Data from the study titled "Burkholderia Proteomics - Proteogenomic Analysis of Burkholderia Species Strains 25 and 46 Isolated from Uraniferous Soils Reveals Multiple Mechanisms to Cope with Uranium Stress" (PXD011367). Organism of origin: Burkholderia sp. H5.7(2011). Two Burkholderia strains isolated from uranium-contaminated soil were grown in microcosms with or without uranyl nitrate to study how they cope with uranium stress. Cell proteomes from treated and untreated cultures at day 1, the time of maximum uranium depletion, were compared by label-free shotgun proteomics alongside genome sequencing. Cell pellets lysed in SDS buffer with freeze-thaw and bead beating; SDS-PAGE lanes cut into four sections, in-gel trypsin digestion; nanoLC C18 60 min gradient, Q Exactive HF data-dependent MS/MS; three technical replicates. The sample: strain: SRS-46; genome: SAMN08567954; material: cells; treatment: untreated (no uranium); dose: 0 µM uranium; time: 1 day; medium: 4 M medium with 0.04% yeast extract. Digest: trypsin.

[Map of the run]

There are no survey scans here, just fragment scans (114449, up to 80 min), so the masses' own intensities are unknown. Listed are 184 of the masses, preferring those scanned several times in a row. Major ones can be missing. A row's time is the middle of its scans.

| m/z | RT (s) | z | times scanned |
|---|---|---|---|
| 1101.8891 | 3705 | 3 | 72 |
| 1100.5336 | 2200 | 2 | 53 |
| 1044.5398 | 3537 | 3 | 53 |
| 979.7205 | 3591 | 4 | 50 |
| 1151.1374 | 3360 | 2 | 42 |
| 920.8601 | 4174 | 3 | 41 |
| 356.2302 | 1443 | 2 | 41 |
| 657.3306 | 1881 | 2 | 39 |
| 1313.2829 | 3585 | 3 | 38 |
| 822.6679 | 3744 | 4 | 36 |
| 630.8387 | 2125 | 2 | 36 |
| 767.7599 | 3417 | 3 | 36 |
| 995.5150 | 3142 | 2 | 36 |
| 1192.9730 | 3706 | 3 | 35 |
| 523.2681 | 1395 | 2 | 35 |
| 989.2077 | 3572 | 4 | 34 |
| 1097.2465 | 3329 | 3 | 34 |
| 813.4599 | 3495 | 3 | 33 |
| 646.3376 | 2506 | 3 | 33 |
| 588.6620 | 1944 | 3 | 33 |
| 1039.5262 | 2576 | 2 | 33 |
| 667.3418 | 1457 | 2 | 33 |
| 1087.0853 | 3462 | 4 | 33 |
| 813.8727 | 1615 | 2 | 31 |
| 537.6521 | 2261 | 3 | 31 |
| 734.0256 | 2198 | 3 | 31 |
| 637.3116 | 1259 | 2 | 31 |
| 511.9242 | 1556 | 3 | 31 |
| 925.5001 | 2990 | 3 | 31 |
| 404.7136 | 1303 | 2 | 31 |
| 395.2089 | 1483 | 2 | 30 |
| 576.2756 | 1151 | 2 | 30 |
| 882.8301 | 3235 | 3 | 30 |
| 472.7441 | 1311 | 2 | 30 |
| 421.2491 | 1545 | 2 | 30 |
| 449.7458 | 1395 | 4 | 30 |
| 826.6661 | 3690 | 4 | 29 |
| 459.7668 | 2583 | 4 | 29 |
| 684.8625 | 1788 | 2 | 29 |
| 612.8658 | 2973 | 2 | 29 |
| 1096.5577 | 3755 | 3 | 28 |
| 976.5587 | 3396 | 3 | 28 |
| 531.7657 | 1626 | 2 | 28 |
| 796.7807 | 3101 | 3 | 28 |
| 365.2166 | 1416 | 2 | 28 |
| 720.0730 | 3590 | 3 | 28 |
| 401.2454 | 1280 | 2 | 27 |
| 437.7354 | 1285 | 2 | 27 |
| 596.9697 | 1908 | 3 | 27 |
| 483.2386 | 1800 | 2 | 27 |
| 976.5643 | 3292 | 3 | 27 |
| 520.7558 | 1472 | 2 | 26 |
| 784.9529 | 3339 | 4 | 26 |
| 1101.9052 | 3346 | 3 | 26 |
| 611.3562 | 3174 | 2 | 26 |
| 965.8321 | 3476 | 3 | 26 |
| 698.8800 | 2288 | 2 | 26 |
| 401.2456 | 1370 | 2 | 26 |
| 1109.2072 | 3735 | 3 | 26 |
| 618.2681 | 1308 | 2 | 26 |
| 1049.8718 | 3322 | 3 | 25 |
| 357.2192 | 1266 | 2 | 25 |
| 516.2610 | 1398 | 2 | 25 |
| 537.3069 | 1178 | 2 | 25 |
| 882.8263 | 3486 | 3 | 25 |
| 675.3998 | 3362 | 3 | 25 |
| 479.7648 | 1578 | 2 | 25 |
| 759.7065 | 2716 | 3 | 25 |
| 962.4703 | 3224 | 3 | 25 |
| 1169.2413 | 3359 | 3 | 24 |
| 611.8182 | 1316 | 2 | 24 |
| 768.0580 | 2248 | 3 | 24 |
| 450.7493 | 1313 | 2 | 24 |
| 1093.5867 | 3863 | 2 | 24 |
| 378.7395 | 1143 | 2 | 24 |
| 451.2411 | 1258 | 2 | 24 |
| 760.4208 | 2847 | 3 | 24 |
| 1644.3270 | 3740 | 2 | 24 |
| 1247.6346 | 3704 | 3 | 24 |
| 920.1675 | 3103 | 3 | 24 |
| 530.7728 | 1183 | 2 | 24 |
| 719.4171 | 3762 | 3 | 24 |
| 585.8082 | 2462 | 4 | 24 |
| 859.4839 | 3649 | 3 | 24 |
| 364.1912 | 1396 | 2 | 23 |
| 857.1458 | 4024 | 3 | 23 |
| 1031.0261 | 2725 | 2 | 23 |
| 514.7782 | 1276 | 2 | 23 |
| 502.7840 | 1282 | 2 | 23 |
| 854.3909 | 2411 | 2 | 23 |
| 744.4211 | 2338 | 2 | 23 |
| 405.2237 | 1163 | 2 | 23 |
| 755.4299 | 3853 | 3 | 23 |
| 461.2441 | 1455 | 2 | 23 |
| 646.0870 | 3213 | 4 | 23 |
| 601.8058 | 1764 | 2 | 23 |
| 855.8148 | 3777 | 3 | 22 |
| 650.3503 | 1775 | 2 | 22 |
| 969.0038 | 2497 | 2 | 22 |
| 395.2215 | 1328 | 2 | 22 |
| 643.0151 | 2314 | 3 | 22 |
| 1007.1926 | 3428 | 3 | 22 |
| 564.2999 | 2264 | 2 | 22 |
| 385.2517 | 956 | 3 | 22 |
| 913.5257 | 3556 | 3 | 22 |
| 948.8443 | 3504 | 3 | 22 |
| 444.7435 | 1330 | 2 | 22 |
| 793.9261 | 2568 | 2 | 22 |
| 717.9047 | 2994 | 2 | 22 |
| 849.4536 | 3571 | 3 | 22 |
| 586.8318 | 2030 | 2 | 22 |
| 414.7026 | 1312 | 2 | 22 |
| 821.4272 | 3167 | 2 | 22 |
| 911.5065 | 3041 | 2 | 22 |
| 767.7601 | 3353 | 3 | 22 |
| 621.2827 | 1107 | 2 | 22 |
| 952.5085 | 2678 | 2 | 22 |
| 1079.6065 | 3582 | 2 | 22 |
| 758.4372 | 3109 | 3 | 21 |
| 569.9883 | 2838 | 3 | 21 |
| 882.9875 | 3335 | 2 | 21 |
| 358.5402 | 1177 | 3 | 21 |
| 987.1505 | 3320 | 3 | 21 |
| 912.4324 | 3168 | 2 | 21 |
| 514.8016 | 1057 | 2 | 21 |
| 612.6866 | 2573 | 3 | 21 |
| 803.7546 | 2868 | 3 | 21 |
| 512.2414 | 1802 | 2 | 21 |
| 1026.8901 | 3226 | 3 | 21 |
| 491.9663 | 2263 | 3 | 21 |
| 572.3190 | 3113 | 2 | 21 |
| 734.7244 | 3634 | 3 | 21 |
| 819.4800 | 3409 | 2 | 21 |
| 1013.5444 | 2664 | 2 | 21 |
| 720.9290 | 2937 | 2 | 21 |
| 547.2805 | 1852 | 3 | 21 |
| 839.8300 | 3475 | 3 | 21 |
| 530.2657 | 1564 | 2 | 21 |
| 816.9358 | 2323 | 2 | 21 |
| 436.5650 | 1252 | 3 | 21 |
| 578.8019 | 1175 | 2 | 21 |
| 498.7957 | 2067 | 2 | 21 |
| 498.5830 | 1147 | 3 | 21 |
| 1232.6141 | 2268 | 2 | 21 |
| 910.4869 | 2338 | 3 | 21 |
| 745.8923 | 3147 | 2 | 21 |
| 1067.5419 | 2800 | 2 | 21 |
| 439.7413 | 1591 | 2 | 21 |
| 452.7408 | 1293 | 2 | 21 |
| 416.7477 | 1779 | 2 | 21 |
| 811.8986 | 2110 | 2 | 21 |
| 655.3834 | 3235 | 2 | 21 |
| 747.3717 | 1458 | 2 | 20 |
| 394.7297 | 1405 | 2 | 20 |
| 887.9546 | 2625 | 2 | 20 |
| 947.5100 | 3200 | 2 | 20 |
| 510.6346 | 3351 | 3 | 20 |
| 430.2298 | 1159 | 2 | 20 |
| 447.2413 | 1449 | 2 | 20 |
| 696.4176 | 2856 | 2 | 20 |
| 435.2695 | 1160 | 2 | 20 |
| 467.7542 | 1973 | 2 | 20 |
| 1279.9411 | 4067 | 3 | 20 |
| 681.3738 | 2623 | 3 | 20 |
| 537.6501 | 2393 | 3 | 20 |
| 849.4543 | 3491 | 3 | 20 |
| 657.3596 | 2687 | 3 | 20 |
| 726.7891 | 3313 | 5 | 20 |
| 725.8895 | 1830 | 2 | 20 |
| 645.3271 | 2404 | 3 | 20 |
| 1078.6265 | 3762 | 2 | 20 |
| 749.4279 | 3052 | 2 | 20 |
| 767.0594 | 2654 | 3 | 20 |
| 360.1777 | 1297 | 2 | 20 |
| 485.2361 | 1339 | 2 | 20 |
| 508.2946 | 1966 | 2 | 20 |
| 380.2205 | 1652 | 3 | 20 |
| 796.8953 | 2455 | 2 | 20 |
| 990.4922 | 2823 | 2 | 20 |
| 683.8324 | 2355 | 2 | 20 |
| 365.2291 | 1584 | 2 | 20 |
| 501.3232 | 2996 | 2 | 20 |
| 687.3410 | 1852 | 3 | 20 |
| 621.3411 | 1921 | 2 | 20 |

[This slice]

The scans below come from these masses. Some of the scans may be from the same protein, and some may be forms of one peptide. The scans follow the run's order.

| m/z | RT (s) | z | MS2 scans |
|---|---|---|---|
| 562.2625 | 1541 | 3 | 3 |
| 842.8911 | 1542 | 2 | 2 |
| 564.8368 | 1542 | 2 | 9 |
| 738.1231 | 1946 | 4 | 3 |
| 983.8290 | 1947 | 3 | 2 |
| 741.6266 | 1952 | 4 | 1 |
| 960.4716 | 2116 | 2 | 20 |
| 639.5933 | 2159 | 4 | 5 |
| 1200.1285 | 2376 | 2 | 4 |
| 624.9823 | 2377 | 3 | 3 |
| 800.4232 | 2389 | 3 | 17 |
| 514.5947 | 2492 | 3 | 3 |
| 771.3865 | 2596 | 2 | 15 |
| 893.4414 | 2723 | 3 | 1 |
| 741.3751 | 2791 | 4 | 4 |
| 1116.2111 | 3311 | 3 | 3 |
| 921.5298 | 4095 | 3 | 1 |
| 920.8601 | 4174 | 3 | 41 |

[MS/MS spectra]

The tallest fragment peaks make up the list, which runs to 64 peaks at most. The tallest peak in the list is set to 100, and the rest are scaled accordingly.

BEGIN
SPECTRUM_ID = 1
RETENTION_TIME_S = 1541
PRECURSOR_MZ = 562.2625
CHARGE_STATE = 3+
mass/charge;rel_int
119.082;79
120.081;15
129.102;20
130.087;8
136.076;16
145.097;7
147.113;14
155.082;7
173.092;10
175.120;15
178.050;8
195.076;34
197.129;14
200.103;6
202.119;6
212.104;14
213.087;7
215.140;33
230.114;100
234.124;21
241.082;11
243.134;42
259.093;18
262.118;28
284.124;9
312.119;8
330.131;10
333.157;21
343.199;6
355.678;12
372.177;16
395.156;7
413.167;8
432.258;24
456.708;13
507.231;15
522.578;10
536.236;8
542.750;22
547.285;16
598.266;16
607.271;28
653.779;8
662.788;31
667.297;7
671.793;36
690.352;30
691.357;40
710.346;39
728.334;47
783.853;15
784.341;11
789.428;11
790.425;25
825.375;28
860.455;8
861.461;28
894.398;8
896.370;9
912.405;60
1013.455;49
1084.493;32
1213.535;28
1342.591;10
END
ID: TQIEEATSDYDREK
Certainty: very high
Source protein: a variant or close relative of Chaperonin GroEL (groEL, Q9ZFE0, Burkholderia cepacia)
Marked peaks:
- y1-H2O, 129.10
- y1-NH3, 130.09
- imm. Y, 136.08
- internal AT-CO, 145.10
- y1, 147.11
- internal AT-H2O, 155.08
- internal AT, 173.09
- a2, 202.12
- b2-H2O, 212.10
- b2-NH3, 213.09
- internal IE-CO, 215.14
- b2, 230.11
- internal EE-H2O, 241.08
- internal IE, 243.13
- internal EE, 259.09
- internal EEA-H2O, 312.12
- internal EEA, 330.13
- b3, 343.20
- y5(2+), 355.68
- internal IEE, 372.18
- y3, 432.26
- y7(2+), 456.71
- y8(2+), 507.23
- y9(2+), 542.75
- y4, 547.29
- y10-H2O(2+), 598.27
- y10(2+), 607.27
- y11-H2O(2+), 662.79
- y11(2+), 671.79
- y5, 710.35
- y12(2+), 728.33
- y13-NH3(2+), 783.85
- y6, 825.38
- y7-H2O, 894.40
- y7, 912.41
- y8, 1013.46
- y9, 1084.49
- y10, 1213.54

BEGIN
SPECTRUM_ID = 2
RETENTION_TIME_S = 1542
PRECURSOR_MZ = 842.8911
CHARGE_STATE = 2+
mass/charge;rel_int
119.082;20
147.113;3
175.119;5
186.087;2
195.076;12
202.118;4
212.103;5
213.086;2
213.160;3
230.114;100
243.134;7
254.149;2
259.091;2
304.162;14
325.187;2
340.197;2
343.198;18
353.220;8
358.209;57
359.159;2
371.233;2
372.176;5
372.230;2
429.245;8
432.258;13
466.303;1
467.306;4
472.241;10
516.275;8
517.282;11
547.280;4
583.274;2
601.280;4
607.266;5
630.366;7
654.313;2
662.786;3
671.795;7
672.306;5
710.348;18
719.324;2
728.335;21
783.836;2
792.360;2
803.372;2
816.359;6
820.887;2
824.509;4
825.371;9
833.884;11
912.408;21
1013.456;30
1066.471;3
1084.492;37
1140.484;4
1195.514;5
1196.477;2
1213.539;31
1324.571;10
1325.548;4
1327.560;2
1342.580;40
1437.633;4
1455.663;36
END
Same neutral mass as scan 1, at another charge and at about the same time. Recurring here: scan 1's y6, y7, y8, y9, y10, y10(2+), y11(2+) and y12(2+).
ID: TQIEEATSDYDREK
Certainty: very high
Source protein: a variant or close relative of Chaperonin GroEL (groEL, Q9ZFE0, Burkholderia cepacia)
Marked peaks:
- y1, 147.11
- a2, 202.12
- b2-H2O, 212.10
- b2-NH3, 213.09
- b2, 230.11
- internal IE, 243.13
- internal EE, 259.09
- b3-H2O, 325.19
- b3, 343.20
- internal IEE, 372.18
- y3, 432.26
- b4, 472.24
- y4, 547.28
- b5-H2O, 583.27
- b5, 601.28
- y10(2+), 607.27
- b6-H2O, 654.31
- y11-H2O(2+), 662.79
- y11(2+), 671.80
- y5, 710.35
- y12-H2O(2+), 719.32
- y12(2+), 728.34
- y13(2+), 792.36
- y6, 825.37
- precursor-H2O(2+), 833.88
- y7, 912.41
- y8, 1013.46
- y9, 1084.49
- y10-H2O, 1195.51
- y10, 1213.54
- y11-H2O, 1324.57
- y11-NH3, 1325.55
- y11, 1342.58
- y12, 1455.66

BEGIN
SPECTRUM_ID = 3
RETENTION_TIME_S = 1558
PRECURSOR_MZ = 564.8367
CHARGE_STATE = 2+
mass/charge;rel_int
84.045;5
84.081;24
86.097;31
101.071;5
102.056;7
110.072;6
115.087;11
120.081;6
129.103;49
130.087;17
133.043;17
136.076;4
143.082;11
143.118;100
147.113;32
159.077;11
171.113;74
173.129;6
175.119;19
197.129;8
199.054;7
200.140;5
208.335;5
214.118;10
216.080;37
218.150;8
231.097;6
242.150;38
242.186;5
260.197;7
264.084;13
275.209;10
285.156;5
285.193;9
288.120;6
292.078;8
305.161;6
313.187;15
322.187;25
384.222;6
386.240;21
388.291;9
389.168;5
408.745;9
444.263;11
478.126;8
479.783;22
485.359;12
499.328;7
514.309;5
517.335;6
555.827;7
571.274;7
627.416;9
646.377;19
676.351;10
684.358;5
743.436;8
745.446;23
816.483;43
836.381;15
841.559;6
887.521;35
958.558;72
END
ID: unidentified

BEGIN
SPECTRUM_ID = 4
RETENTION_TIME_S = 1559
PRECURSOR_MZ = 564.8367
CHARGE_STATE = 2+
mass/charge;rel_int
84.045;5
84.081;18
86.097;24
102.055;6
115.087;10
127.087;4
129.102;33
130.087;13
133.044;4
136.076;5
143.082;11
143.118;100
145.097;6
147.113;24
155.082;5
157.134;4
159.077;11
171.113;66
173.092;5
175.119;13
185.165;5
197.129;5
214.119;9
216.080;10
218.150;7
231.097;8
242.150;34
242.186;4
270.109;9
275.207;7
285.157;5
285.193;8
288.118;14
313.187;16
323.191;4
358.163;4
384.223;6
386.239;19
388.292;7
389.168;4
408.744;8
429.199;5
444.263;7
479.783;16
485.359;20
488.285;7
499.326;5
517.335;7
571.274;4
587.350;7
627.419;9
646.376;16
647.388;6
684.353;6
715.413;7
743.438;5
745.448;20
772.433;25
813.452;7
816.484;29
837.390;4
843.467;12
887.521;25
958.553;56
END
ID: unassigned

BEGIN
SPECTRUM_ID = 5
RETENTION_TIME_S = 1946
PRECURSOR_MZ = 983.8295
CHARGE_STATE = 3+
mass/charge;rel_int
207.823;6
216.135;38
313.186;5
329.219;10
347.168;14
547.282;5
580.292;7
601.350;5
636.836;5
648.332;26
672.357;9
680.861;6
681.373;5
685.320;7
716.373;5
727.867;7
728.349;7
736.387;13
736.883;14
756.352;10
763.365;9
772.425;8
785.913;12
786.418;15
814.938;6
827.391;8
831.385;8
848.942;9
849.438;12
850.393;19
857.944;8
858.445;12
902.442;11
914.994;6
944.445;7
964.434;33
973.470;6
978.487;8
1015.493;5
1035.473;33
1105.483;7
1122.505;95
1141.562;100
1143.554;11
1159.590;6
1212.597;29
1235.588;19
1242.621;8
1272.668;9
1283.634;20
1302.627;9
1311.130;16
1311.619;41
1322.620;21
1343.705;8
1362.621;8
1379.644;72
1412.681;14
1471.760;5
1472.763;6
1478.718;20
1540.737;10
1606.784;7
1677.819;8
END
ID: ISKPC[Carbamidomethyl]TTNKEIAQVGSISANSDTSIGDR
Certainty: very high
Source protein: a variant or close relative of Chaperonin GroEL (groEL, Q9ZFE0, Burkholderia cepacia)
Marked peaks:
- internal SK, 216.14
- internal SKP, 313.19
- b3, 329.22
- y3, 347.17
- y5, 547.28
- b10(2+), 580.29
- b11(2+), 636.84
- y6, 648.33
- b12(2+), 672.36
- b13-NH3(2+), 727.87
- b13(2+), 736.39
- b13(2+) iso1, 736.88
- y7, 763.37
- b14(2+), 785.91
- b14(2+) iso1, 786.42
- b16-H2O(2+), 848.94
- b16-NH3(2+), 849.44
- y8, 850.39
- b16(2+), 857.94
- b16(2+) iso1, 858.45
- b8, 902.44
- y9, 964.43
- y10, 1035.47
- y11-NH3, 1105.48
- y11, 1122.51
- b10-H2O, 1141.56
- b10, 1159.59
- y12, 1235.59
- b11, 1272.67
- y25-NH3(2+), 1302.63
- y25(2+), 1311.13
- y13, 1322.62
- b12, 1343.71
- y14-NH3, 1362.62
- y14, 1379.64
- b13, 1471.76
- b13 iso1, 1472.76
- y15, 1478.72
- y16, 1606.78
- y17, 1677.82

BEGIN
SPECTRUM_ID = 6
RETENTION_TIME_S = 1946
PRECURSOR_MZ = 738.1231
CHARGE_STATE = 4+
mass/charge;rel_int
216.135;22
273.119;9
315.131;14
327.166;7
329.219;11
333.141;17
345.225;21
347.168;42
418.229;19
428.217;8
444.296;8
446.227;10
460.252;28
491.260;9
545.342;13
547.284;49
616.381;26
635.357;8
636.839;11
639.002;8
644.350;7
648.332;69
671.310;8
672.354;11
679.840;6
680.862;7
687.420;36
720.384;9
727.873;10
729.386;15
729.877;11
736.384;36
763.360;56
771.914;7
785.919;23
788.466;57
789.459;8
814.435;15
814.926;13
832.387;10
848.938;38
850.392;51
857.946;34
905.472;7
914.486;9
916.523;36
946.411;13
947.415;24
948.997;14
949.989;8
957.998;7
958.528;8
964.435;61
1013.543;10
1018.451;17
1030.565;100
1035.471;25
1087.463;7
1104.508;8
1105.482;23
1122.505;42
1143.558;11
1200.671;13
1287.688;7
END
The same neutral mass as scan 5, at another charge and at about the same time. Recurring here: that scan's y3, y5, y6, y7, y8, y9, y10 and y11.
ID: ISKPC[Carbamidomethyl]TTNKEIAQVGSISANSDTSIGDR
Certainty: very high
Source protein: a variant or close relative of Chaperonin GroEL (groEL, Q9ZFE0, Burkholderia cepacia)
Marked peaks:
- internal SK, 216.14
- y2-NH3, 273.12
- b3, 329.22
- y3, 347.17
- y4, 460.25
- b13(3+), 491.26
- y5, 547.28
- b11(2+), 636.84
- b18(3+), 639.00
- y6, 648.33
- b12(2+), 672.35
- b13-NH3(2+), 727.87
- b13(2+), 736.38
- y7, 763.36
- b14(2+), 785.92
- b15(2+), 814.44
- y8-H2O, 832.39
- b16-H2O(2+), 848.94
- y8, 850.39
- b16(2+), 857.95
- b17(2+), 914.49
- y9-NH3, 947.42
- b18-H2O(2+), 949.00
- b18(2+), 958.00
- y9, 964.44
- y10-NH3, 1018.45
- y10, 1035.47
- y11-NH3, 1105.48
- y11, 1122.51
Probable second peptide in the scan: TSSGINQTAATVGLR (2+), giving b4 333.14, y3 345.23, y4 444.30, b5 446.23, y5 545.34, y6 616.38, y7 687.42, y8 788.47, y9 916.52, y10 1030.57, y12 1200.67

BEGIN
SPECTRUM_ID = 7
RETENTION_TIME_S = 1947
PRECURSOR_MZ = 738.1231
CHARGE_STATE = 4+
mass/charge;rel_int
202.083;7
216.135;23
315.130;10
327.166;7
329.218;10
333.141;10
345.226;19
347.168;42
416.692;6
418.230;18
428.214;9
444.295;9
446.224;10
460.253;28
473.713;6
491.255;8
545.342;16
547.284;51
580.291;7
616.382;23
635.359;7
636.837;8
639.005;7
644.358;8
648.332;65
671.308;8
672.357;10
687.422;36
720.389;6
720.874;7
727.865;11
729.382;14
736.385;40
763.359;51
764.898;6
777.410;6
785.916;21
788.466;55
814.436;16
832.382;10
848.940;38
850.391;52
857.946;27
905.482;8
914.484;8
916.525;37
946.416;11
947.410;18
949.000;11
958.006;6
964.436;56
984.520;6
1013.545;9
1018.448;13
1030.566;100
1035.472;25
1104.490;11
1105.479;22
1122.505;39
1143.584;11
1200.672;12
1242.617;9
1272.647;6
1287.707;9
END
The same precursor as scan 6 and at about the same time. Recurring here: that scan's y4, y5, y6, y7, y8, y9, y10 and y11.
ID: ISKPC[Carbamidomethyl]TTNKEIAQVGSISANSDTSIGDR
Certainty: very high
Source protein: a variant or close relative of Chaperonin GroEL (groEL, Q9ZFE0, Burkholderia cepacia)
Marked peaks:
- internal NS, 202.08
- internal SK, 216.14
- b3, 329.22
- y3, 347.17
- y8-H2O(2+), 416.69
- y4, 460.25
- y9-H2O(2+), 473.71
- b13(3+), 491.26
- y5, 547.28
- b10(2+), 580.29
- b11(2+), 636.84
- b18(3+), 639.01
- y6, 648.33
- b12(2+), 672.36
- b13-NH3(2+), 727.87
- b13(2+), 736.39
- y7, 763.36
- b14-NH3(2+), 777.41
- b14(2+), 785.92
- b15(2+), 814.44
- y8-H2O, 832.38
- b16-H2O(2+), 848.94
- y8, 850.39
- b16(2+), 857.95
- b17-H2O(2+), 905.48
- b17(2+), 914.48
- y9-H2O, 946.42
- y9-NH3, 947.41
- b18-H2O(2+), 949.00
- b18(2+), 958.01
- y9, 964.44
- b19-H2O(2+), 984.52
- y10-NH3, 1018.45
- y10, 1035.47
- y11-H2O, 1104.49
- y11-NH3, 1105.48
- y11, 1122.51
Probable second peptide in the scan: TSSGINQTAATVGLR (2+), giving b4 333.14, y3 345.23, y4 444.30, b5 446.22, y5 545.34, y6 616.38, y8 788.47, y9 916.53, y10 1030.57, y12 1200.67, y13 1287.71

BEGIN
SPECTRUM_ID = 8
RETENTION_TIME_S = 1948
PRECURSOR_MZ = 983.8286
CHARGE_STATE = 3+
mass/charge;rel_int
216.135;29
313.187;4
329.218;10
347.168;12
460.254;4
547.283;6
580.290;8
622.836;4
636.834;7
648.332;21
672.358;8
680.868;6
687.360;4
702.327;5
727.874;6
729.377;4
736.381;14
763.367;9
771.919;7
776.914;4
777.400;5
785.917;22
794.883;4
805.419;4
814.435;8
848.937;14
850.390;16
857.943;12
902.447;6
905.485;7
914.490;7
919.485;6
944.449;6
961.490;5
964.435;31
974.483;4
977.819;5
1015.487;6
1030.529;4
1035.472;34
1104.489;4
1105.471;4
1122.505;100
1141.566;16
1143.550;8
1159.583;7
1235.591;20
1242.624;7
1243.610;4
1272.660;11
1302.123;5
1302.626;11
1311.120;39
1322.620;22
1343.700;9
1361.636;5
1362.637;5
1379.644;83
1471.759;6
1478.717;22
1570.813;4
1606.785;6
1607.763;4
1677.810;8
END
The same neutral mass as scan 6, in a different charge state and at about the same time. Recurring here: scan 6's y4, y5, y6, y7, y8, y9, y10 and y11.
ID: ISKPC[Carbamidomethyl]TTNKEIAQVGSISANSDTSIGDR
Certainty: very high
Source protein: a variant or close relative of Chaperonin GroEL (groEL, Q9ZFE0, Burkholderia cepacia)
Marked peaks:
- internal SK, 216.14
- internal SKP, 313.19
- b3, 329.22
- y3, 347.17
- y4, 460.25
- y5, 547.28
- b10(2+), 580.29
- b11(2+), 636.83
- y6, 648.33
- b12(2+), 672.36
- b6, 687.36
- internal PC[Carbamidomethyl]TTNK, 702.33
- b13-NH3(2+), 727.87
- b13(2+), 736.38
- y7, 763.37
- b14-H2O(2+), 776.91
- b14-NH3(2+), 777.40
- b14(2+), 785.92
- y16-H2O(2+), 794.88
- b15-H2O(2+), 805.42
- b15(2+), 814.44
- b16-H2O(2+), 848.94
- y8, 850.39
- b16(2+), 857.94
- b8, 902.45
- b17-H2O(2+), 905.49
- b17(2+), 914.49
- y9, 964.44
- precursor-H2O(3+), 977.82
- b9, 1030.53
- y10, 1035.47
- y11-H2O, 1104.49
- y11-NH3, 1105.47
- y11, 1122.51
- b10-H2O, 1141.57
- b10, 1159.58
- y12, 1235.59
- b11, 1272.66
- y25-H2O(2+), 1302.12
- y25-NH3(2+), 1302.63
- y25(2+), 1311.12
- y13, 1322.62
- b12, 1343.70
- y14-H2O, 1361.64
- y14-NH3, 1362.64
- y14, 1379.64
- b13, 1471.76
- y15, 1478.72
- b14, 1570.81
- y16, 1606.79
- y17, 1677.81

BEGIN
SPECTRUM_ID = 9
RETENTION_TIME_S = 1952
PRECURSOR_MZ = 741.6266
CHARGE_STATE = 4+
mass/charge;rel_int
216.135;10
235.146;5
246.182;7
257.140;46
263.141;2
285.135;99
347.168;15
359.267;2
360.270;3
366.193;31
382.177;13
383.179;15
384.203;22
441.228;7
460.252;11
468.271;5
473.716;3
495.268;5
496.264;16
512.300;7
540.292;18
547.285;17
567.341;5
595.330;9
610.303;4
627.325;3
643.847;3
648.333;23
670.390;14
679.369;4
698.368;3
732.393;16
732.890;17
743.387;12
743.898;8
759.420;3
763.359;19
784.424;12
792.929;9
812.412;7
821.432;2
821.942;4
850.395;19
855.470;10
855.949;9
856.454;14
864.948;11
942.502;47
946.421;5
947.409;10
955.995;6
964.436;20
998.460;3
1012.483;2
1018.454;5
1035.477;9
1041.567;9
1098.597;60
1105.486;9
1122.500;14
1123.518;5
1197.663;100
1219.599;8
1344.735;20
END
ID: ISKPC[Carbamidomethyl]TTNKE[Methyl]IAQVGSISANSDTSIGDR
Certainty: low
Runners-up: ISKPC[Carbamidomethyl]TTNK[Methyl]EIAQVGSISANSDTSIGDR, very low; ISK[Methyl]PC[Carbamidomethyl]TTNKEIAQVGSISANSDTSIGDR, very low
These differ only in where the modification sits.
Source protein: a variant or close relative of Chaperonin GroEL (groEL, Q9ZFE0, Burkholderia cepacia)
Marked peaks for the first candidate:
- y3, 347.17
- y7(2+), 382.18
- y4, 460.25
- y9-H2O(2+), 473.72
- y5, 547.29
- b11(2+), 643.85
- y6, 648.33
- b12(2+), 679.37
- b13(2+), 743.39
- y7, 763.36
- b14-NH3(2+), 784.42
- b14(2+), 792.93
- b15(2+), 821.43
- y8, 850.40
- b16-H2O(2+), 855.95
- b16-NH3(2+), 856.45
- b16(2+), 864.95
- y9-H2O, 946.42
- y9-NH3, 947.41
- b18-H2O(2+), 956.00
- y9, 964.44
- y10-NH3, 1018.45
- y10, 1035.48
- y11-NH3, 1105.49
- y11, 1122.50

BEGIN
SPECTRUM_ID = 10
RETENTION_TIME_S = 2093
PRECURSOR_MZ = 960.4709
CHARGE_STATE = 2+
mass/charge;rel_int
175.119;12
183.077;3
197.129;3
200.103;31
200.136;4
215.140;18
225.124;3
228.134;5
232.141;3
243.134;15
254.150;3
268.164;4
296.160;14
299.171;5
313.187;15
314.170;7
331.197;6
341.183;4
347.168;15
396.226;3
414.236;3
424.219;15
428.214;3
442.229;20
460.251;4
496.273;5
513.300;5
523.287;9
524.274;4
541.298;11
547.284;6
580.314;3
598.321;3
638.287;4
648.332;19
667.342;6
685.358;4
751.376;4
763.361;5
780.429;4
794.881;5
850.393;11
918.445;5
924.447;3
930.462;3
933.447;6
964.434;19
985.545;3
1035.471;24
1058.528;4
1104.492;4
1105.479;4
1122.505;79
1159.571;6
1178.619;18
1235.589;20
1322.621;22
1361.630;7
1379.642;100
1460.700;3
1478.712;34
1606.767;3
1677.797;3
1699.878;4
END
Compared with scan 6, the neutral mass is about 1029.54 Da lighter. The peaks in common include scan 6's y4, y5, y6, y7, y8, y9, y10 and y11.
ID: EIAQVGSISANSDTSIGDR
Certainty: very high
Source protein: a variant or close relative of Chaperonin GroEL (groEL, Q9ZFE0, Burkholderia cepacia)
Marked peaks:
- y1, 175.12
- internal AQ, 200.10
- a2, 215.14
- b2-H2O, 225.12
- internal QV, 228.13
- b2, 243.13
- b3-H2O, 296.16
- internal AQV, 299.17
- internal IAQ, 313.19
- b3, 314.17
- y3, 347.17
- a4, 414.24
- b4-H2O, 424.22
- b4, 442.23
- y4, 460.25
- a5, 513.30
- b5-H2O, 523.29
- b5-NH3, 524.27
- b5, 541.30
- y5, 547.28
- b6-H2O, 580.31
- b6, 598.32
- y6, 648.33
- b7-H2O, 667.34
- b7, 685.36
- y7, 763.36
- b8-H2O, 780.43
- y16-H2O(2+), 794.88
- y8, 850.39
- y9, 964.43
- y10, 1035.47
- y11-H2O, 1104.49
- y11-NH3, 1105.48
- y11, 1122.51
- y12, 1235.59
- y13, 1322.62
- y14-H2O, 1361.63
- y14, 1379.64
- b15, 1460.70
- y15, 1478.71
- y16, 1606.77
- y17, 1677.80

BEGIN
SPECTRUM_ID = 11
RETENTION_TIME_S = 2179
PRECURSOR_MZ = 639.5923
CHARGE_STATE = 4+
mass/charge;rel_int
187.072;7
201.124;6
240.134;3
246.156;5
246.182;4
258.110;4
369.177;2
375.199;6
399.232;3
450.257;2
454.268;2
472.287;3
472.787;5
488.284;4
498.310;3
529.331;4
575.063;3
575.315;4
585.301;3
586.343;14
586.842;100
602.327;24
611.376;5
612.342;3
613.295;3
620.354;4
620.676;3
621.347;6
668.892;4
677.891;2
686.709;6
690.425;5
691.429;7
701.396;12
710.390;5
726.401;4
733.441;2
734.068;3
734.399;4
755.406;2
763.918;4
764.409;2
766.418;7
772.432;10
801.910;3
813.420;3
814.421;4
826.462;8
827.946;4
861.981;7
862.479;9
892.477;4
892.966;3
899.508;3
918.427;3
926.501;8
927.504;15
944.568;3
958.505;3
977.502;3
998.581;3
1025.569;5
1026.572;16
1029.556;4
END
ID: RIEVGKENTTIIDGAGEAVNIEAR
Certainty: very high
Source protein: a variant or close relative of Chaperonin GroEL (groEL, Q9ZFE0, Burkholderia cepacia)
Marked peaks:
- y2, 246.16
- internal AGE, 258.11
- y3, 375.20
- b3, 399.23
- y4, 488.28
- b4, 498.31
- y5-NH3, 585.30
- y5, 602.33
- b11-H2O(2+), 612.34
- b11(2+), 621.35
- b12-H2O(2+), 668.89
- b12(2+), 677.89
- y6, 701.40
- b13-H2O(2+), 726.40
- y7-NH3, 755.41
- b14(2+), 763.92
- y7, 772.43
- b16(2+), 827.95
- b17(2+), 892.48
- b8, 926.50
- y9, 958.51

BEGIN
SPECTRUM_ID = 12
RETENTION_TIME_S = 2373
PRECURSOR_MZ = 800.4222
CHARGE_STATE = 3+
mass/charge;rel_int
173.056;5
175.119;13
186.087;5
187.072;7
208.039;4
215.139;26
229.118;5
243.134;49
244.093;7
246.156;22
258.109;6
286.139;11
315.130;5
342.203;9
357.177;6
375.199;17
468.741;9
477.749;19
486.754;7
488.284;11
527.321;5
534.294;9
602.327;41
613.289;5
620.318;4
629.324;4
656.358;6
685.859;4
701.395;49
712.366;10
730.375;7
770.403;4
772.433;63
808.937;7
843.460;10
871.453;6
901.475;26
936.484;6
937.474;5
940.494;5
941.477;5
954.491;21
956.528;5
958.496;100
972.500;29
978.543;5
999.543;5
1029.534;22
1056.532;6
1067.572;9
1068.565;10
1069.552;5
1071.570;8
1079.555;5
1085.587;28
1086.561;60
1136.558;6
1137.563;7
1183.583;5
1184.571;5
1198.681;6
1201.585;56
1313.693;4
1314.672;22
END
Relative to scan 11, the neutral mass is about 156.10 Da lighter. The peaks in common include that scan's y2, y3, y4, y5, y6, y7 and y9. Moved by the same mass, divided by the ion's charge: that scan's b3 to 243.13 (b2 here), b8 to 770.40 (b7 here), b14(2+) to 685.86 (b13(2+) here).
ID: IEVGKENTTIIDGAGEAVNIEAR
Certainty: very high
Source protein: a variant or close relative of Chaperonin GroEL (groEL, Q9ZFE0, Burkholderia cepacia)
Marked peaks:
- internal DG, 173.06
- y1, 175.12
- internal GAG, 186.09
- internal GE, 187.07
- a2, 215.14
- internal EV, 229.12
- b2, 243.13
- internal EN, 244.09
- y2, 246.16
- internal AGE, 258.11
- internal EVG, 286.14
- internal GAGE, 315.13
- b3, 342.20
- internal NIE, 357.18
- y3, 375.20
- b9-H2O(2+), 477.75
- b9(2+), 486.75
- y4, 488.28
- b5, 527.32
- b10-H2O(2+), 534.29
- y5, 602.33
- b6, 656.36
- b13(2+), 685.86
- y6, 701.40
- b7, 770.40
- y7, 772.43
- a8, 843.46
- b8, 871.45
- y8, 901.48
- y9-H2O, 940.49
- y9-NH3, 941.48
- b9-H2O, 954.49
- y9, 958.50
- b9, 972.50
- y10, 1029.53
- b10-H2O, 1067.57
- b10-NH3, 1068.57
- b10, 1085.59
- y11, 1086.56
- b11, 1198.68
- y12, 1201.59
- b12, 1313.69
- y13, 1314.67

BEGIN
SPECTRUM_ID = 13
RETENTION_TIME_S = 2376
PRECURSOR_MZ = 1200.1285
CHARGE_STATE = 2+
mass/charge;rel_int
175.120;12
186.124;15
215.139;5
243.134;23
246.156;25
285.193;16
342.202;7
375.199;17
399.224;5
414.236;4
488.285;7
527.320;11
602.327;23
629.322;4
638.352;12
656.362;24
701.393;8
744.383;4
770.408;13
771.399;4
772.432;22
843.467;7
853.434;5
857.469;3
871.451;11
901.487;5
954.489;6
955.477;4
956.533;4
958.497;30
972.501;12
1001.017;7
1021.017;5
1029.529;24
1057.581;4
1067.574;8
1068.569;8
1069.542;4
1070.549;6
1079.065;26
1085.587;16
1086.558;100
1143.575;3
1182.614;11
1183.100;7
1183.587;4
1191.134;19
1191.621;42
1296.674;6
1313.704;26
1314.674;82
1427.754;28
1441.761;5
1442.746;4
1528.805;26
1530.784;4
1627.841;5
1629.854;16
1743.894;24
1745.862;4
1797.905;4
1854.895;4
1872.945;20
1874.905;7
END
Same neutral mass as scan 12, in a different charge state and at about the same time. Recurring here: that scan's y5, y6, y7, y8, y9, y10, y11 and y13.
ID: IEVGKENTTIIDGAGEAVNIEAR
Certainty: very high
Source protein: a variant or close relative of Chaperonin GroEL (groEL, Q9ZFE0, Burkholderia cepacia)
Marked peaks:
- y1, 175.12
- internal GK, 186.12
- a2, 215.14
- b2, 243.13
- y2, 246.16
- internal VGK, 285.19
- b3, 342.20
- y3, 375.20
- b4, 399.22
- internal EVGK, 414.24
- y4, 488.29
- b5, 527.32
- y5, 602.33
- b6-H2O, 638.35
- b6, 656.36
- y6, 701.39
- b7, 770.41
- y7, 772.43
- b8-H2O, 853.43
- b8, 871.45
- y8, 901.49
- b9-H2O, 954.49
- b9-NH3, 955.48
- y9, 958.50
- b9, 972.50
- y19(2+), 1001.02
- y20-NH3(2+), 1021.02
- y10, 1029.53
- b10-H2O, 1067.57
- b10-NH3, 1068.57
- y11-NH3, 1069.54
- y21-NH3(2+), 1070.55
- y21(2+), 1079.07
- b10, 1085.59
- y11, 1086.56
- y22(2+), 1143.58
- y12-H2O, 1183.59
- precursor-H2O(2+), 1191.13
- precursor-NH3(2+), 1191.62
- b12-NH3, 1296.67
- b12, 1313.70
- y13, 1314.67
- y14, 1427.75
- b14, 1441.76
- y15, 1528.81
- b16, 1627.84
- y16, 1629.85
- y17, 1743.89
- y18, 1872.95

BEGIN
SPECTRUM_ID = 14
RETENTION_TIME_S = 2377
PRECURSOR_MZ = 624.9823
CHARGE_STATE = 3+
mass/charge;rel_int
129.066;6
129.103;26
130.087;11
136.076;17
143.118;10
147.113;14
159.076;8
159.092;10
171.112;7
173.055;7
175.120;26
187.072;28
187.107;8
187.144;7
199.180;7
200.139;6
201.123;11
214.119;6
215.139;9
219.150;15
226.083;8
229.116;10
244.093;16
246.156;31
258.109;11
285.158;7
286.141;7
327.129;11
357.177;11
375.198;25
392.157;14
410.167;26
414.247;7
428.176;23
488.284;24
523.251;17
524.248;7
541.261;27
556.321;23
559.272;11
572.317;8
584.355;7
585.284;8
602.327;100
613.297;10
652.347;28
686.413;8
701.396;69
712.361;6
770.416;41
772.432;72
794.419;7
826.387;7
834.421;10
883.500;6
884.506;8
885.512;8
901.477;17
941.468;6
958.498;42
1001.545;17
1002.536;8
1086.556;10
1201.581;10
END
Compared with scan 13, this peptide measures about 526.32 Da lighter. Recurring here: scan 13's y3, y4, y5, y6, y7, y8, y9 and y11. Shifted by that mass: that scan's b7 to 244.09 (b2 here), b10 to 559.27 (b5 here).
ID: ENTTIIDGAGEAVNIEAR
Certainty: very high
Source protein: a variant or close relative of Chaperonin GroEL (groEL, Q9ZFE0, Burkholderia cepacia)
Marked peaks:
- internal GA, 129.07
- internal AV-CO, 143.12
- internal GE-CO, 159.08
- internal AV, 171.11
- internal DG, 173.06
- y1, 175.12
- internal GE, 187.07
- internal TI-CO, 187.14
- internal ID-CO, 201.12
- internal VN, 214.12
- internal TI, 215.14
- b2-H2O, 226.08
- internal ID, 229.12
- b2, 244.09
- y2, 246.16
- internal AGE, 258.11
- internal AVN, 285.16
- internal IDG, 286.14
- b3-H2O, 327.13
- internal NIE, 357.18
- y3, 375.20
- b4-H2O, 428.18
- y4, 488.28
- b5-H2O, 541.26
- b5, 559.27
- y5, 602.33
- y6, 701.40
- y7, 772.43
- y8, 901.48
- y9-NH3, 941.47
- y9, 958.50
- y11, 1086.56
- y12, 1201.58

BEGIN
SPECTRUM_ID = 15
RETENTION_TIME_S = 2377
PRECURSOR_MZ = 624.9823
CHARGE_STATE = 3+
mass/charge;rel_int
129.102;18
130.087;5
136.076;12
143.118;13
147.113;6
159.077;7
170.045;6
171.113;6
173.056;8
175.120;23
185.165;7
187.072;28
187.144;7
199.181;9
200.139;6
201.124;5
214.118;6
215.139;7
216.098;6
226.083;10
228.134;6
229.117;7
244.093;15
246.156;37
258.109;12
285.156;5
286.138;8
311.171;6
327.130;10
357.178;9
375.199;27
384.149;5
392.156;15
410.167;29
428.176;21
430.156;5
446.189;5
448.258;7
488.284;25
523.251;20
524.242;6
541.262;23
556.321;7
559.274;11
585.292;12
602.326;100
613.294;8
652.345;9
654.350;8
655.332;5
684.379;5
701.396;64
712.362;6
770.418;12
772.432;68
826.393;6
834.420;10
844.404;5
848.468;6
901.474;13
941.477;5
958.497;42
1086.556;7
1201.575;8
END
The same precursor as scan 14 and at about the same time. Recurring here: that scan's y4, y5, y6, y7, y8, y9, y11 and y12.
ID: ENTTIIDGAGEAVNIEAR
Certainty: very high
Source protein: a variant or close relative of Chaperonin GroEL (groEL, Q9ZFE0, Burkholderia cepacia)
Marked peaks:
- internal AV-CO, 143.12
- internal GE-CO, 159.08
- internal AV, 171.11
- internal DG, 173.06
- y1, 175.12
- internal GE, 187.07
- internal TI-CO, 187.14
- internal NI-CO, 200.14
- internal ID-CO, 201.12
- internal VN, 214.12
- internal TI, 215.14
- a2, 216.10
- b2-H2O, 226.08
- internal NI, 228.13
- internal ID, 229.12
- b2, 244.09
- y2, 246.16
- internal AGE, 258.11
- internal AVN, 285.16
- internal IDG, 286.14
- b3-H2O, 327.13
- internal NIE, 357.18
- y3, 375.20
- b4-H2O, 428.18
- b4, 446.19
- y4, 488.28
- b5-H2O, 541.26
- b5, 559.27
- y5, 602.33
- b6-H2O, 654.35
- b6-NH3, 655.33
- y6, 701.40
- y7, 772.43
- b8-H2O, 826.39
- b8, 844.40
- y8, 901.47
- y9-NH3, 941.48
- y9, 958.50
- y11, 1086.56
- y12, 1201.58

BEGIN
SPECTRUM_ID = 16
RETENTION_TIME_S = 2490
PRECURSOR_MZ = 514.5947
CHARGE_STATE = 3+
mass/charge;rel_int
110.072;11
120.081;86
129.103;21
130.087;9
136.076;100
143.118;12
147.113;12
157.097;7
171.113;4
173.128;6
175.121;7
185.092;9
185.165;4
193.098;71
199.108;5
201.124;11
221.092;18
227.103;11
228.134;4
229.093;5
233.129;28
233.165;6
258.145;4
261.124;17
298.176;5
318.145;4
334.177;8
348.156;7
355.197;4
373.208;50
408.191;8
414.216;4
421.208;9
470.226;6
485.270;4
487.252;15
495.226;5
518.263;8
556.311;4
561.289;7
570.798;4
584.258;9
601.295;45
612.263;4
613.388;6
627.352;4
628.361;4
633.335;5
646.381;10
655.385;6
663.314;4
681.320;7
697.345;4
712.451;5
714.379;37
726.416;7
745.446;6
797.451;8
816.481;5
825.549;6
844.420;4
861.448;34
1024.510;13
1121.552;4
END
ID: GYLSPYFINNPEK
Certainty: very high
Source protein: a variant or close relative of Chaperonin GroEL (groEL, Q9ZFE0, Burkholderia cepacia)
Marked peaks:
- imm. F, 120.08
- y1-H2O, 129.10
- y1-NH3, 130.09
- imm. Y, 136.08
- y1, 147.11
- internal SP-CO, 157.10
- internal LS-CO, 173.13
- internal SP, 185.09
- a2, 193.10
- internal PE-CO, 199.11
- internal LS, 201.12
- b2, 221.09
- internal PE, 227.10
- internal IN, 228.13
- internal NN, 229.09
- internal PY-CO, 233.13
- y2-H2O, 258.15
- internal PY, 261.12
- internal LSP, 298.18
- b3, 334.18
- internal SPY, 348.16
- y3-H2O, 355.20
- y3, 373.21
- internal PYF, 408.19
- b4, 421.21
- y4-NH3, 470.23
- y4, 487.25
- internal SPYF, 495.23
- b5, 518.26
- y9(2+), 561.29
- y5, 601.30
- b6-H2O, 663.31
- b6, 681.32
- y6, 714.38
- y7-NH3, 844.42
- y7, 861.45
- y8, 1024.51

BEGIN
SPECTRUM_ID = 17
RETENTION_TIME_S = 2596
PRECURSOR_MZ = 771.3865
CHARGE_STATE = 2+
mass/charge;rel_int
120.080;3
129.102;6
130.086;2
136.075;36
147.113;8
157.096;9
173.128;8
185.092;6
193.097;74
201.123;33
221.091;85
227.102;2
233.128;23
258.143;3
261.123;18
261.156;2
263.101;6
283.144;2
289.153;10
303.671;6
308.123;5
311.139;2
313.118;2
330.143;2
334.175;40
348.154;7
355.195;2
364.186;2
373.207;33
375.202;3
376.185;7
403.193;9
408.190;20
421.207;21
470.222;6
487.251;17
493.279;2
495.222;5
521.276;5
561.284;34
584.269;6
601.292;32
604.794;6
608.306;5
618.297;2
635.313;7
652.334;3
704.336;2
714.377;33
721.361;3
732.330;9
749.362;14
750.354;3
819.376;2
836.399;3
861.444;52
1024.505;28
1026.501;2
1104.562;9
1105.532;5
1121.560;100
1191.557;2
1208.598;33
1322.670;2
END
Same neutral mass as scan 16, in a different charge state, but 2 min later. Recurring here: that scan's y1, y3, y4, y5, y6, y7, y8 and y9(2+).
ID: GYLSPYFINNPEK
Certainty: very high
Source protein: a variant or close relative of Chaperonin GroEL (groEL, Q9ZFE0, Burkholderia cepacia)
Marked peaks:
- imm. F, 120.08
- y1-H2O, 129.10
- y1-NH3, 130.09
- imm. Y, 136.08
- y1, 147.11
- internal SP-CO, 157.10
- internal LS-CO, 173.13
- internal SP, 185.09
- a2, 193.10
- internal LS, 201.12
- b2, 221.09
- internal PE, 227.10
- internal PY-CO, 233.13
- y2-H2O, 258.14
- internal PY, 261.12
- internal YF-CO, 283.14
- internal YF, 311.14
- internal SPY-H2O, 330.14
- b3, 334.18
- internal SPY, 348.15
- y3-H2O, 355.20
- internal YLS, 364.19
- y3, 373.21
- internal FIN, 375.20
- b4-H2O, 403.19
- internal PYF, 408.19
- b4, 421.21
- y4-NH3, 470.22
- y4, 487.25
- internal SPYF, 495.22
- internal PYFI, 521.28
- y9(2+), 561.28
- y5-NH3, 584.27
- y5, 601.29
- y10(2+), 604.79
- internal PYFIN, 635.31
- y11-H2O(2+), 652.33
- y6, 714.38
- internal PYFINN, 749.36
- y7, 861.44
- y8, 1024.51
- y9, 1121.56
- y10-NH3, 1191.56
- y10, 1208.60

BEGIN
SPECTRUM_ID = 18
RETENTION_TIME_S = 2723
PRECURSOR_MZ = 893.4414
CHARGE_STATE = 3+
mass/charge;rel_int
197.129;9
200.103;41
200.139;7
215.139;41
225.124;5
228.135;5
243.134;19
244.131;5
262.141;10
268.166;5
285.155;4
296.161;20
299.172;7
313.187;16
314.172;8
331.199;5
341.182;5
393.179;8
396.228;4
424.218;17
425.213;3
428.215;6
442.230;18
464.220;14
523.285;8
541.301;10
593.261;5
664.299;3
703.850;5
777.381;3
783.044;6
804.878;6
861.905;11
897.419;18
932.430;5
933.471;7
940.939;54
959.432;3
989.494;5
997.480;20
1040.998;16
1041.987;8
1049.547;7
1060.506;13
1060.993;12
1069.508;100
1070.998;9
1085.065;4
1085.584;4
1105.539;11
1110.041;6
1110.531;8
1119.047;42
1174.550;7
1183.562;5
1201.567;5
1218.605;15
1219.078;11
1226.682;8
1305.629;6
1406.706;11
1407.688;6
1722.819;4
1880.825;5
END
Relative to scan 10, this peptide measures about 758.38 Da heavier. Recurring here: that scan's b2, b3, b4 and b5. Moved by the same mass: that scan's y3 to 1105.54 (y10 here), y4 to 1218.61 (y11 here), y6 to 1406.71 (y13 here), y9 to 1722.82 (y16 here).
ID: EIAQVGSISANSDTSIGDRIAEAMDK
Certainty: very high
Source protein: a variant or close relative of Chaperonin GroEL (groEL, Q9ZFE0, Burkholderia cepacia)
Marked peaks:
- internal AQ, 200.10
- internal QV-CO, 200.14
- a2, 215.14
- b2-H2O, 225.12
- internal QV, 228.14
- b2, 243.13
- y2-H2O, 244.13
- y2, 262.14
- internal QVG, 285.16
- b3-H2O, 296.16
- internal AQV, 299.17
- internal IAQ, 313.19
- b3, 314.17
- y3, 393.18
- b4-H2O, 424.22
- b4, 442.23
- y4, 464.22
- b5-H2O, 523.29
- b5, 541.30
- y5, 593.26
- y6, 664.30
- y13(2+), 703.85
- y7, 777.38
- y15(2+), 804.88
- y16(2+), 861.91
- y17(2+), 897.42
- y18-NH3(2+), 932.43
- y8, 933.47
- y18(2+), 940.94
- y19(2+), 997.48
- y20(2+), 1041.00
- y21-H2O(2+), 1060.51
- y21-NH3(2+), 1060.99
- y21(2+), 1069.51
- y10, 1105.54
- y22-H2O(2+), 1110.04
- y22-NH3(2+), 1110.53
- y22(2+), 1119.05
- y23-NH3(2+), 1174.55
- y11, 1218.61
- y12, 1305.63
- y13, 1406.71
- y16, 1722.82

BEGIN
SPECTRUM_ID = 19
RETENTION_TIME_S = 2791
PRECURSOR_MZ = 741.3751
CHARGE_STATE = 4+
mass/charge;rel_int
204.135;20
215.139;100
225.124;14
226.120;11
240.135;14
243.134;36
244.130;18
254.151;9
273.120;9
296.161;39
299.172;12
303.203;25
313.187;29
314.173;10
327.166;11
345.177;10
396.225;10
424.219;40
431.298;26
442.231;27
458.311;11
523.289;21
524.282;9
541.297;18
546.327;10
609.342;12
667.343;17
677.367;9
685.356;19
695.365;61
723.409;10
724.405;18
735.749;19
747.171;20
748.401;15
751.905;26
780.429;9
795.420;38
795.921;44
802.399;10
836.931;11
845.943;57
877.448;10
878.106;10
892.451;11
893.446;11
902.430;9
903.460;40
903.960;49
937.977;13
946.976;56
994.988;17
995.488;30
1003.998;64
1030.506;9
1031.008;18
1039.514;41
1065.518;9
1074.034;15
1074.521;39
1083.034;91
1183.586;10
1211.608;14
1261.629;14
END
Compared with scan 18, this peptide measures about 284.17 Da heavier. The peaks in common include that scan's b2, b3, b4 and b5. Shifted by that mass, divided by the ion's charge: that scan's y4 to 748.40 (y7 here), y5 to 877.45 (y8 here), y13(2+) to 845.94 (y16(2+) here), y15(2+) to 946.98 (y18(2+) here), y16(2+) to 1004.00 (y19(2+) here).
ID: EIAQVGSISANSDTSIGDRIAEAMDKVGK
Certainty: very high
Source protein: a variant or close relative of Chaperonin GroEL (groEL, Q9ZFE0, Burkholderia cepacia)
Marked peaks:
- y2, 204.14
- a2, 215.14
- b2-H2O, 225.12
- b2, 243.13
- internal DK, 244.13
- internal SAN, 273.12
- b3-H2O, 296.16
- internal AQV, 299.17
- y3, 303.20
- internal IAQ, 313.19
- b3, 314.17
- internal GSIS, 345.18
- b4-H2O, 424.22
- y4, 431.30
- b4, 442.23
- b5-H2O, 523.29
- b5, 541.30
- y5, 546.33
- y11(2+), 609.34
- b7-H2O, 667.34
- y6, 677.37
- b7, 685.36
- y13(2+), 695.37
- y7, 748.40
- y14(2+), 751.91
- b8-H2O, 780.43
- y15(2+), 795.42
- y15(2+) iso1, 795.92
- y16-H2O(2+), 836.93
- y16(2+), 845.94
- y8, 877.45
- y17(2+), 903.46
- y17(2+) iso1, 903.96
- y18-H2O(2+), 937.98
- y18(2+), 946.98
- y19-H2O(2+), 994.99
- y19-NH3(2+), 995.49
- y19(2+), 1004.00
- y20-H2O(2+), 1030.51
- y20-NH3(2+), 1031.01
- y20(2+), 1039.51
- y21-H2O(2+), 1074.03
- y21-NH3(2+), 1074.52
- y21(2+), 1083.03
- y24(2+), 1211.61

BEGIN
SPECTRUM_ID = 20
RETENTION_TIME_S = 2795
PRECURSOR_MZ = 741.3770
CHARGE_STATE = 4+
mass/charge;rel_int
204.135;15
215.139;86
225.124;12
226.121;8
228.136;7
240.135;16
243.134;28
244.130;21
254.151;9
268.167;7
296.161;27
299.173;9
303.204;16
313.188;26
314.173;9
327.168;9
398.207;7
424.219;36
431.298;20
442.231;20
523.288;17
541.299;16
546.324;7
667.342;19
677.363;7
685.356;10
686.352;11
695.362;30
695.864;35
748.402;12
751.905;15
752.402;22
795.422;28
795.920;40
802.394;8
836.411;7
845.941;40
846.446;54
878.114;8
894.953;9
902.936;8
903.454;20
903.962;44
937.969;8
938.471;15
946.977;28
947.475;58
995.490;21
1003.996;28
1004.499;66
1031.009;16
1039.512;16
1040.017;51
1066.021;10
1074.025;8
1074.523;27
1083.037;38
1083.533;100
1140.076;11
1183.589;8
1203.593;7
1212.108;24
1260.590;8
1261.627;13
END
Same precursor as scan 19 and at about the same time. Recurring here: scan 19's y14(2+), y15(2+), y16(2+), y17(2+), y18(2+), y19(2+), y20(2+) and y21(2+).
ID: EIAQVGSISANSDTSIGDRIAEAMDKVGK
Certainty: very high
Source protein: a variant or close relative of Chaperonin GroEL (groEL, Q9ZFE0, Burkholderia cepacia)
Marked peaks:
- y2, 204.14
- a2, 215.14
- b2-H2O, 225.12
- internal QV, 228.14
- b2, 243.13
- internal DK, 244.13
- b3-H2O, 296.16
- internal AQV, 299.17
- y3, 303.20
- internal IAQ, 313.19
- b3, 314.17
- b4-H2O, 424.22
- y4, 431.30
- b4, 442.23
- b5-H2O, 523.29
- b5, 541.30
- y5, 546.32
- b7-H2O, 667.34
- y6, 677.36
- b7, 685.36
- y13-H2O(2+), 686.35
- y13(2+), 695.36
- y13(2+) iso1, 695.86
- y7, 748.40
- y14(2+), 751.91
- y14(2+) iso1, 752.40
- y15(2+), 795.42
- y15(2+) iso1, 795.92
- y16(2+), 845.94
- y16(2+) iso1, 846.45
- y17-NH3(2+), 894.95
- y17(2+), 903.45
- y18-H2O(2+), 937.97
- y18-NH3(2+), 938.47
- y18(2+), 946.98
- y18(2+) iso1, 947.48
- y19-NH3(2+), 995.49
- y19(2+), 1004.00
- y19(2+) iso1, 1004.50
- y20-NH3(2+), 1031.01
- y20(2+), 1039.51
- y21-H2O(2+), 1074.03
- y21-NH3(2+), 1074.52
- y21(2+), 1083.04

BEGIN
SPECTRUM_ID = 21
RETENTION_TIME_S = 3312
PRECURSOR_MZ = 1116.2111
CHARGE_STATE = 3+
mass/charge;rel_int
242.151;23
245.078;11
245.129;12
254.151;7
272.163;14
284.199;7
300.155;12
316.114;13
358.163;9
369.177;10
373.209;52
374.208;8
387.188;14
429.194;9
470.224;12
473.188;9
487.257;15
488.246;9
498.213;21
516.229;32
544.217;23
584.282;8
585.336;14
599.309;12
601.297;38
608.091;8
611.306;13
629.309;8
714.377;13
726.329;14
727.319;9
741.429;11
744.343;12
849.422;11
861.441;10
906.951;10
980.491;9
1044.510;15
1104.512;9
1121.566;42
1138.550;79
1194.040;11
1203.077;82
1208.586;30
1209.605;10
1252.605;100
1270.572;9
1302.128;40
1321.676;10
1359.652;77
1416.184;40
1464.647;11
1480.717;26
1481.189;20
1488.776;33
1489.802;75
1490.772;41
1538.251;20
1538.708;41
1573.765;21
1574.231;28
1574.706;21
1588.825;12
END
Against scan 16, the neutral mass is about 1804.85 Da heavier. The peaks in common include scan 16's y3, y4, y5, y6 and y7.
ID: SLADELDVVEGMQFDRGYLSPYFINNPEK
Certainty: very high
Source protein: a variant or close relative of Chaperonin GroEL (groEL, Q9ZFE0, Burkholderia cepacia)
Marked peaks:
- internal DE, 245.08
- b3-H2O, 254.15
- b3, 272.16
- internal LAD, 300.16
- internal ADE, 316.11
- internal DEL, 358.16
- b4-H2O, 369.18
- y3, 373.21
- b4, 387.19
- y4-NH3, 470.22
- internal DELD, 473.19
- y4, 487.26
- b5-H2O, 498.21
- b5, 516.23
- y5, 601.30
- b6-H2O, 611.31
- b6, 629.31
- y6, 714.38
- b7-H2O, 726.33
- b7, 744.34
- y14(2+), 849.42
- y7, 861.44
- y15(2+), 906.95
- y16(2+), 980.49
- y17(2+), 1044.51
- b20-H2O(2+), 1104.51
- y9, 1121.57
- y19(2+), 1138.55
- y20-H2O(2+), 1194.04
- y20(2+), 1203.08
- y10, 1208.59
- y21(2+), 1252.61
- y22(2+), 1302.13
- y11, 1321.68
- y23(2+), 1359.65
- y24(2+), 1416.18
- y25(2+), 1480.72
- y26(2+), 1538.25
- y27(2+), 1573.77

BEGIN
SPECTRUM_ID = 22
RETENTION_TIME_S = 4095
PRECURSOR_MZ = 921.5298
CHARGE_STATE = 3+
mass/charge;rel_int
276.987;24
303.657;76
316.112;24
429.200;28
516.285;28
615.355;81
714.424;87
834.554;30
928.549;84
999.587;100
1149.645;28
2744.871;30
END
ID: SGRPLLIIAEDVEGEALATLVVNNIR
Certainty: low
Source protein: a variant or close relative of Chaperonin GroEL (groEL, Q9ZFE0, Burkholderia cepacia), if the peptide is right
Marked peaks:
- internal AED, 316.11
- y4, 516.29
- y5, 615.36
- y6, 714.42
- y8, 928.55
- y9, 999.59

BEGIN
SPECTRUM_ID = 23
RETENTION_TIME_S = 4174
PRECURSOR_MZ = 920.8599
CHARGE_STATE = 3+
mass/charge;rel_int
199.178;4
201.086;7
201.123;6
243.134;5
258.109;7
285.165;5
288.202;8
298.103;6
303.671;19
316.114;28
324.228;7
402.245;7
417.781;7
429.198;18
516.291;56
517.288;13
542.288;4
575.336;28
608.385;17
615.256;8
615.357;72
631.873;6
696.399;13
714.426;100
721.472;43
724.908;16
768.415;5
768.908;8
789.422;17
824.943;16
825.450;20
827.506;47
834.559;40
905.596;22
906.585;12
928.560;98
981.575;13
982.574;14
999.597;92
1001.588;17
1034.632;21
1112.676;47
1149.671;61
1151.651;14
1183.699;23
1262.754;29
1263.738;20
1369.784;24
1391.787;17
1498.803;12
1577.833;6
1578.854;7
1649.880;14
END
ID: AGRPLLIIAEDIEGEALATLVVNNIR
Certainty: very high
Source protein: a variant or close relative of Chaperonin GroEL (groEL, Q9ZFE0, Burkholderia cepacia)
Marked peaks:
- internal AE, 201.09
- internal IE, 243.13
- internal GEA, 258.11
- b3, 285.17
- y2, 288.20
- internal AED-H2O, 298.10
- internal AED, 316.11
- internal PLL, 324.23
- y3, 402.25
- b8(2+), 417.78
- internal IAED, 429.20
- y4, 516.29
- b11(2+), 575.34
- b6, 608.39
- y5, 615.36
- b12(2+), 631.87
- b13(2+), 696.40
- y6, 714.43
- b7, 721.47
- b14(2+), 724.91
- b15(2+), 789.42
- b16(2+), 824.94
- b16(2+) iso1, 825.45
- y7, 827.51
- b8, 834.56
- b9, 905.60
- y8, 928.56
- y9-H2O, 981.58
- y9-NH3, 982.57
- y9, 999.60
- b10, 1034.63
- y10, 1112.68
- b11, 1149.67
- y11, 1183.70
- b12, 1262.75
- y13, 1369.78
- b13, 1391.79
- y14, 1498.80
- b15, 1577.83

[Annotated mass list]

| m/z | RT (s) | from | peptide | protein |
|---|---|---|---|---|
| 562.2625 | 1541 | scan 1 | TQIEEATSDYDREK | a variant or close relative of groEL |
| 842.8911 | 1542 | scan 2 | TQIEEATSDYDREK | a variant or close relative of groEL |
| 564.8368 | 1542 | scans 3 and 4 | unknown | - |
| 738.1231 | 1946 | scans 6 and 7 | ISKPC[Carbamidomethyl]TTNKEIAQVGSISANSDTSIGDR | a variant or close relative of groEL |
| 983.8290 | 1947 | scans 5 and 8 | ISKPC[Carbamidomethyl]TTNKEIAQVGSISANSDTSIGDR | a variant or close relative of groEL |
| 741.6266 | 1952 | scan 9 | ISKPC[Carbamidomethyl]TTNKE[Methyl]IAQVGSISANSDTSIGDR (site uncertain) | a variant or close relative of groEL |
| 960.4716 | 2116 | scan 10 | EIAQVGSISANSDTSIGDR | a variant or close relative of groEL |
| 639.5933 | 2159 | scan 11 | RIEVGKENTTIIDGAGEAVNIEAR | a variant or close relative of groEL |
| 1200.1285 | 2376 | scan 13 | IEVGKENTTIIDGAGEAVNIEAR | a variant or close relative of groEL |
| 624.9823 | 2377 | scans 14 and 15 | ENTTIIDGAGEAVNIEAR | a variant or close relative of groEL |
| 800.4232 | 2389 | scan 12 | IEVGKENTTIIDGAGEAVNIEAR | a variant or close relative of groEL |
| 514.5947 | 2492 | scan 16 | GYLSPYFINNPEK | a variant or close relative of groEL |
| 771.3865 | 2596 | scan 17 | GYLSPYFINNPEK | a variant or close relative of groEL |
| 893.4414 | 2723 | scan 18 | EIAQVGSISANSDTSIGDRIAEAMDK | a variant or close relative of groEL |
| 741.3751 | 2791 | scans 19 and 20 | EIAQVGSISANSDTSIGDRIAEAMDKVGK | a variant or close relative of groEL |
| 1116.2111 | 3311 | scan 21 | SLADELDVVEGMQFDRGYLSPYFINNPEK | a variant or close relative of groEL |
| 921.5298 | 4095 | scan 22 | SGRPLLIIAEDVEGEALATLVVNNIR (uncertain) | a variant or close relative of groEL, if the peptide is right |
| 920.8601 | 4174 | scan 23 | AGRPLLIIAEDIEGEALATLVVNNIR | a variant or close relative of groEL |

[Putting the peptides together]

- Scans 1, 2, 5, 6, 7, 8, 9, 10, 11, 12, 13, 14, 15, 16, 17, 18, 19, 20, 21 and 23: 11 peptides of Chaperonin GroEL (groEL, Q9ZFE0, Burkholderia cepacia) or of its close relatives. Scan 22 may belong here too.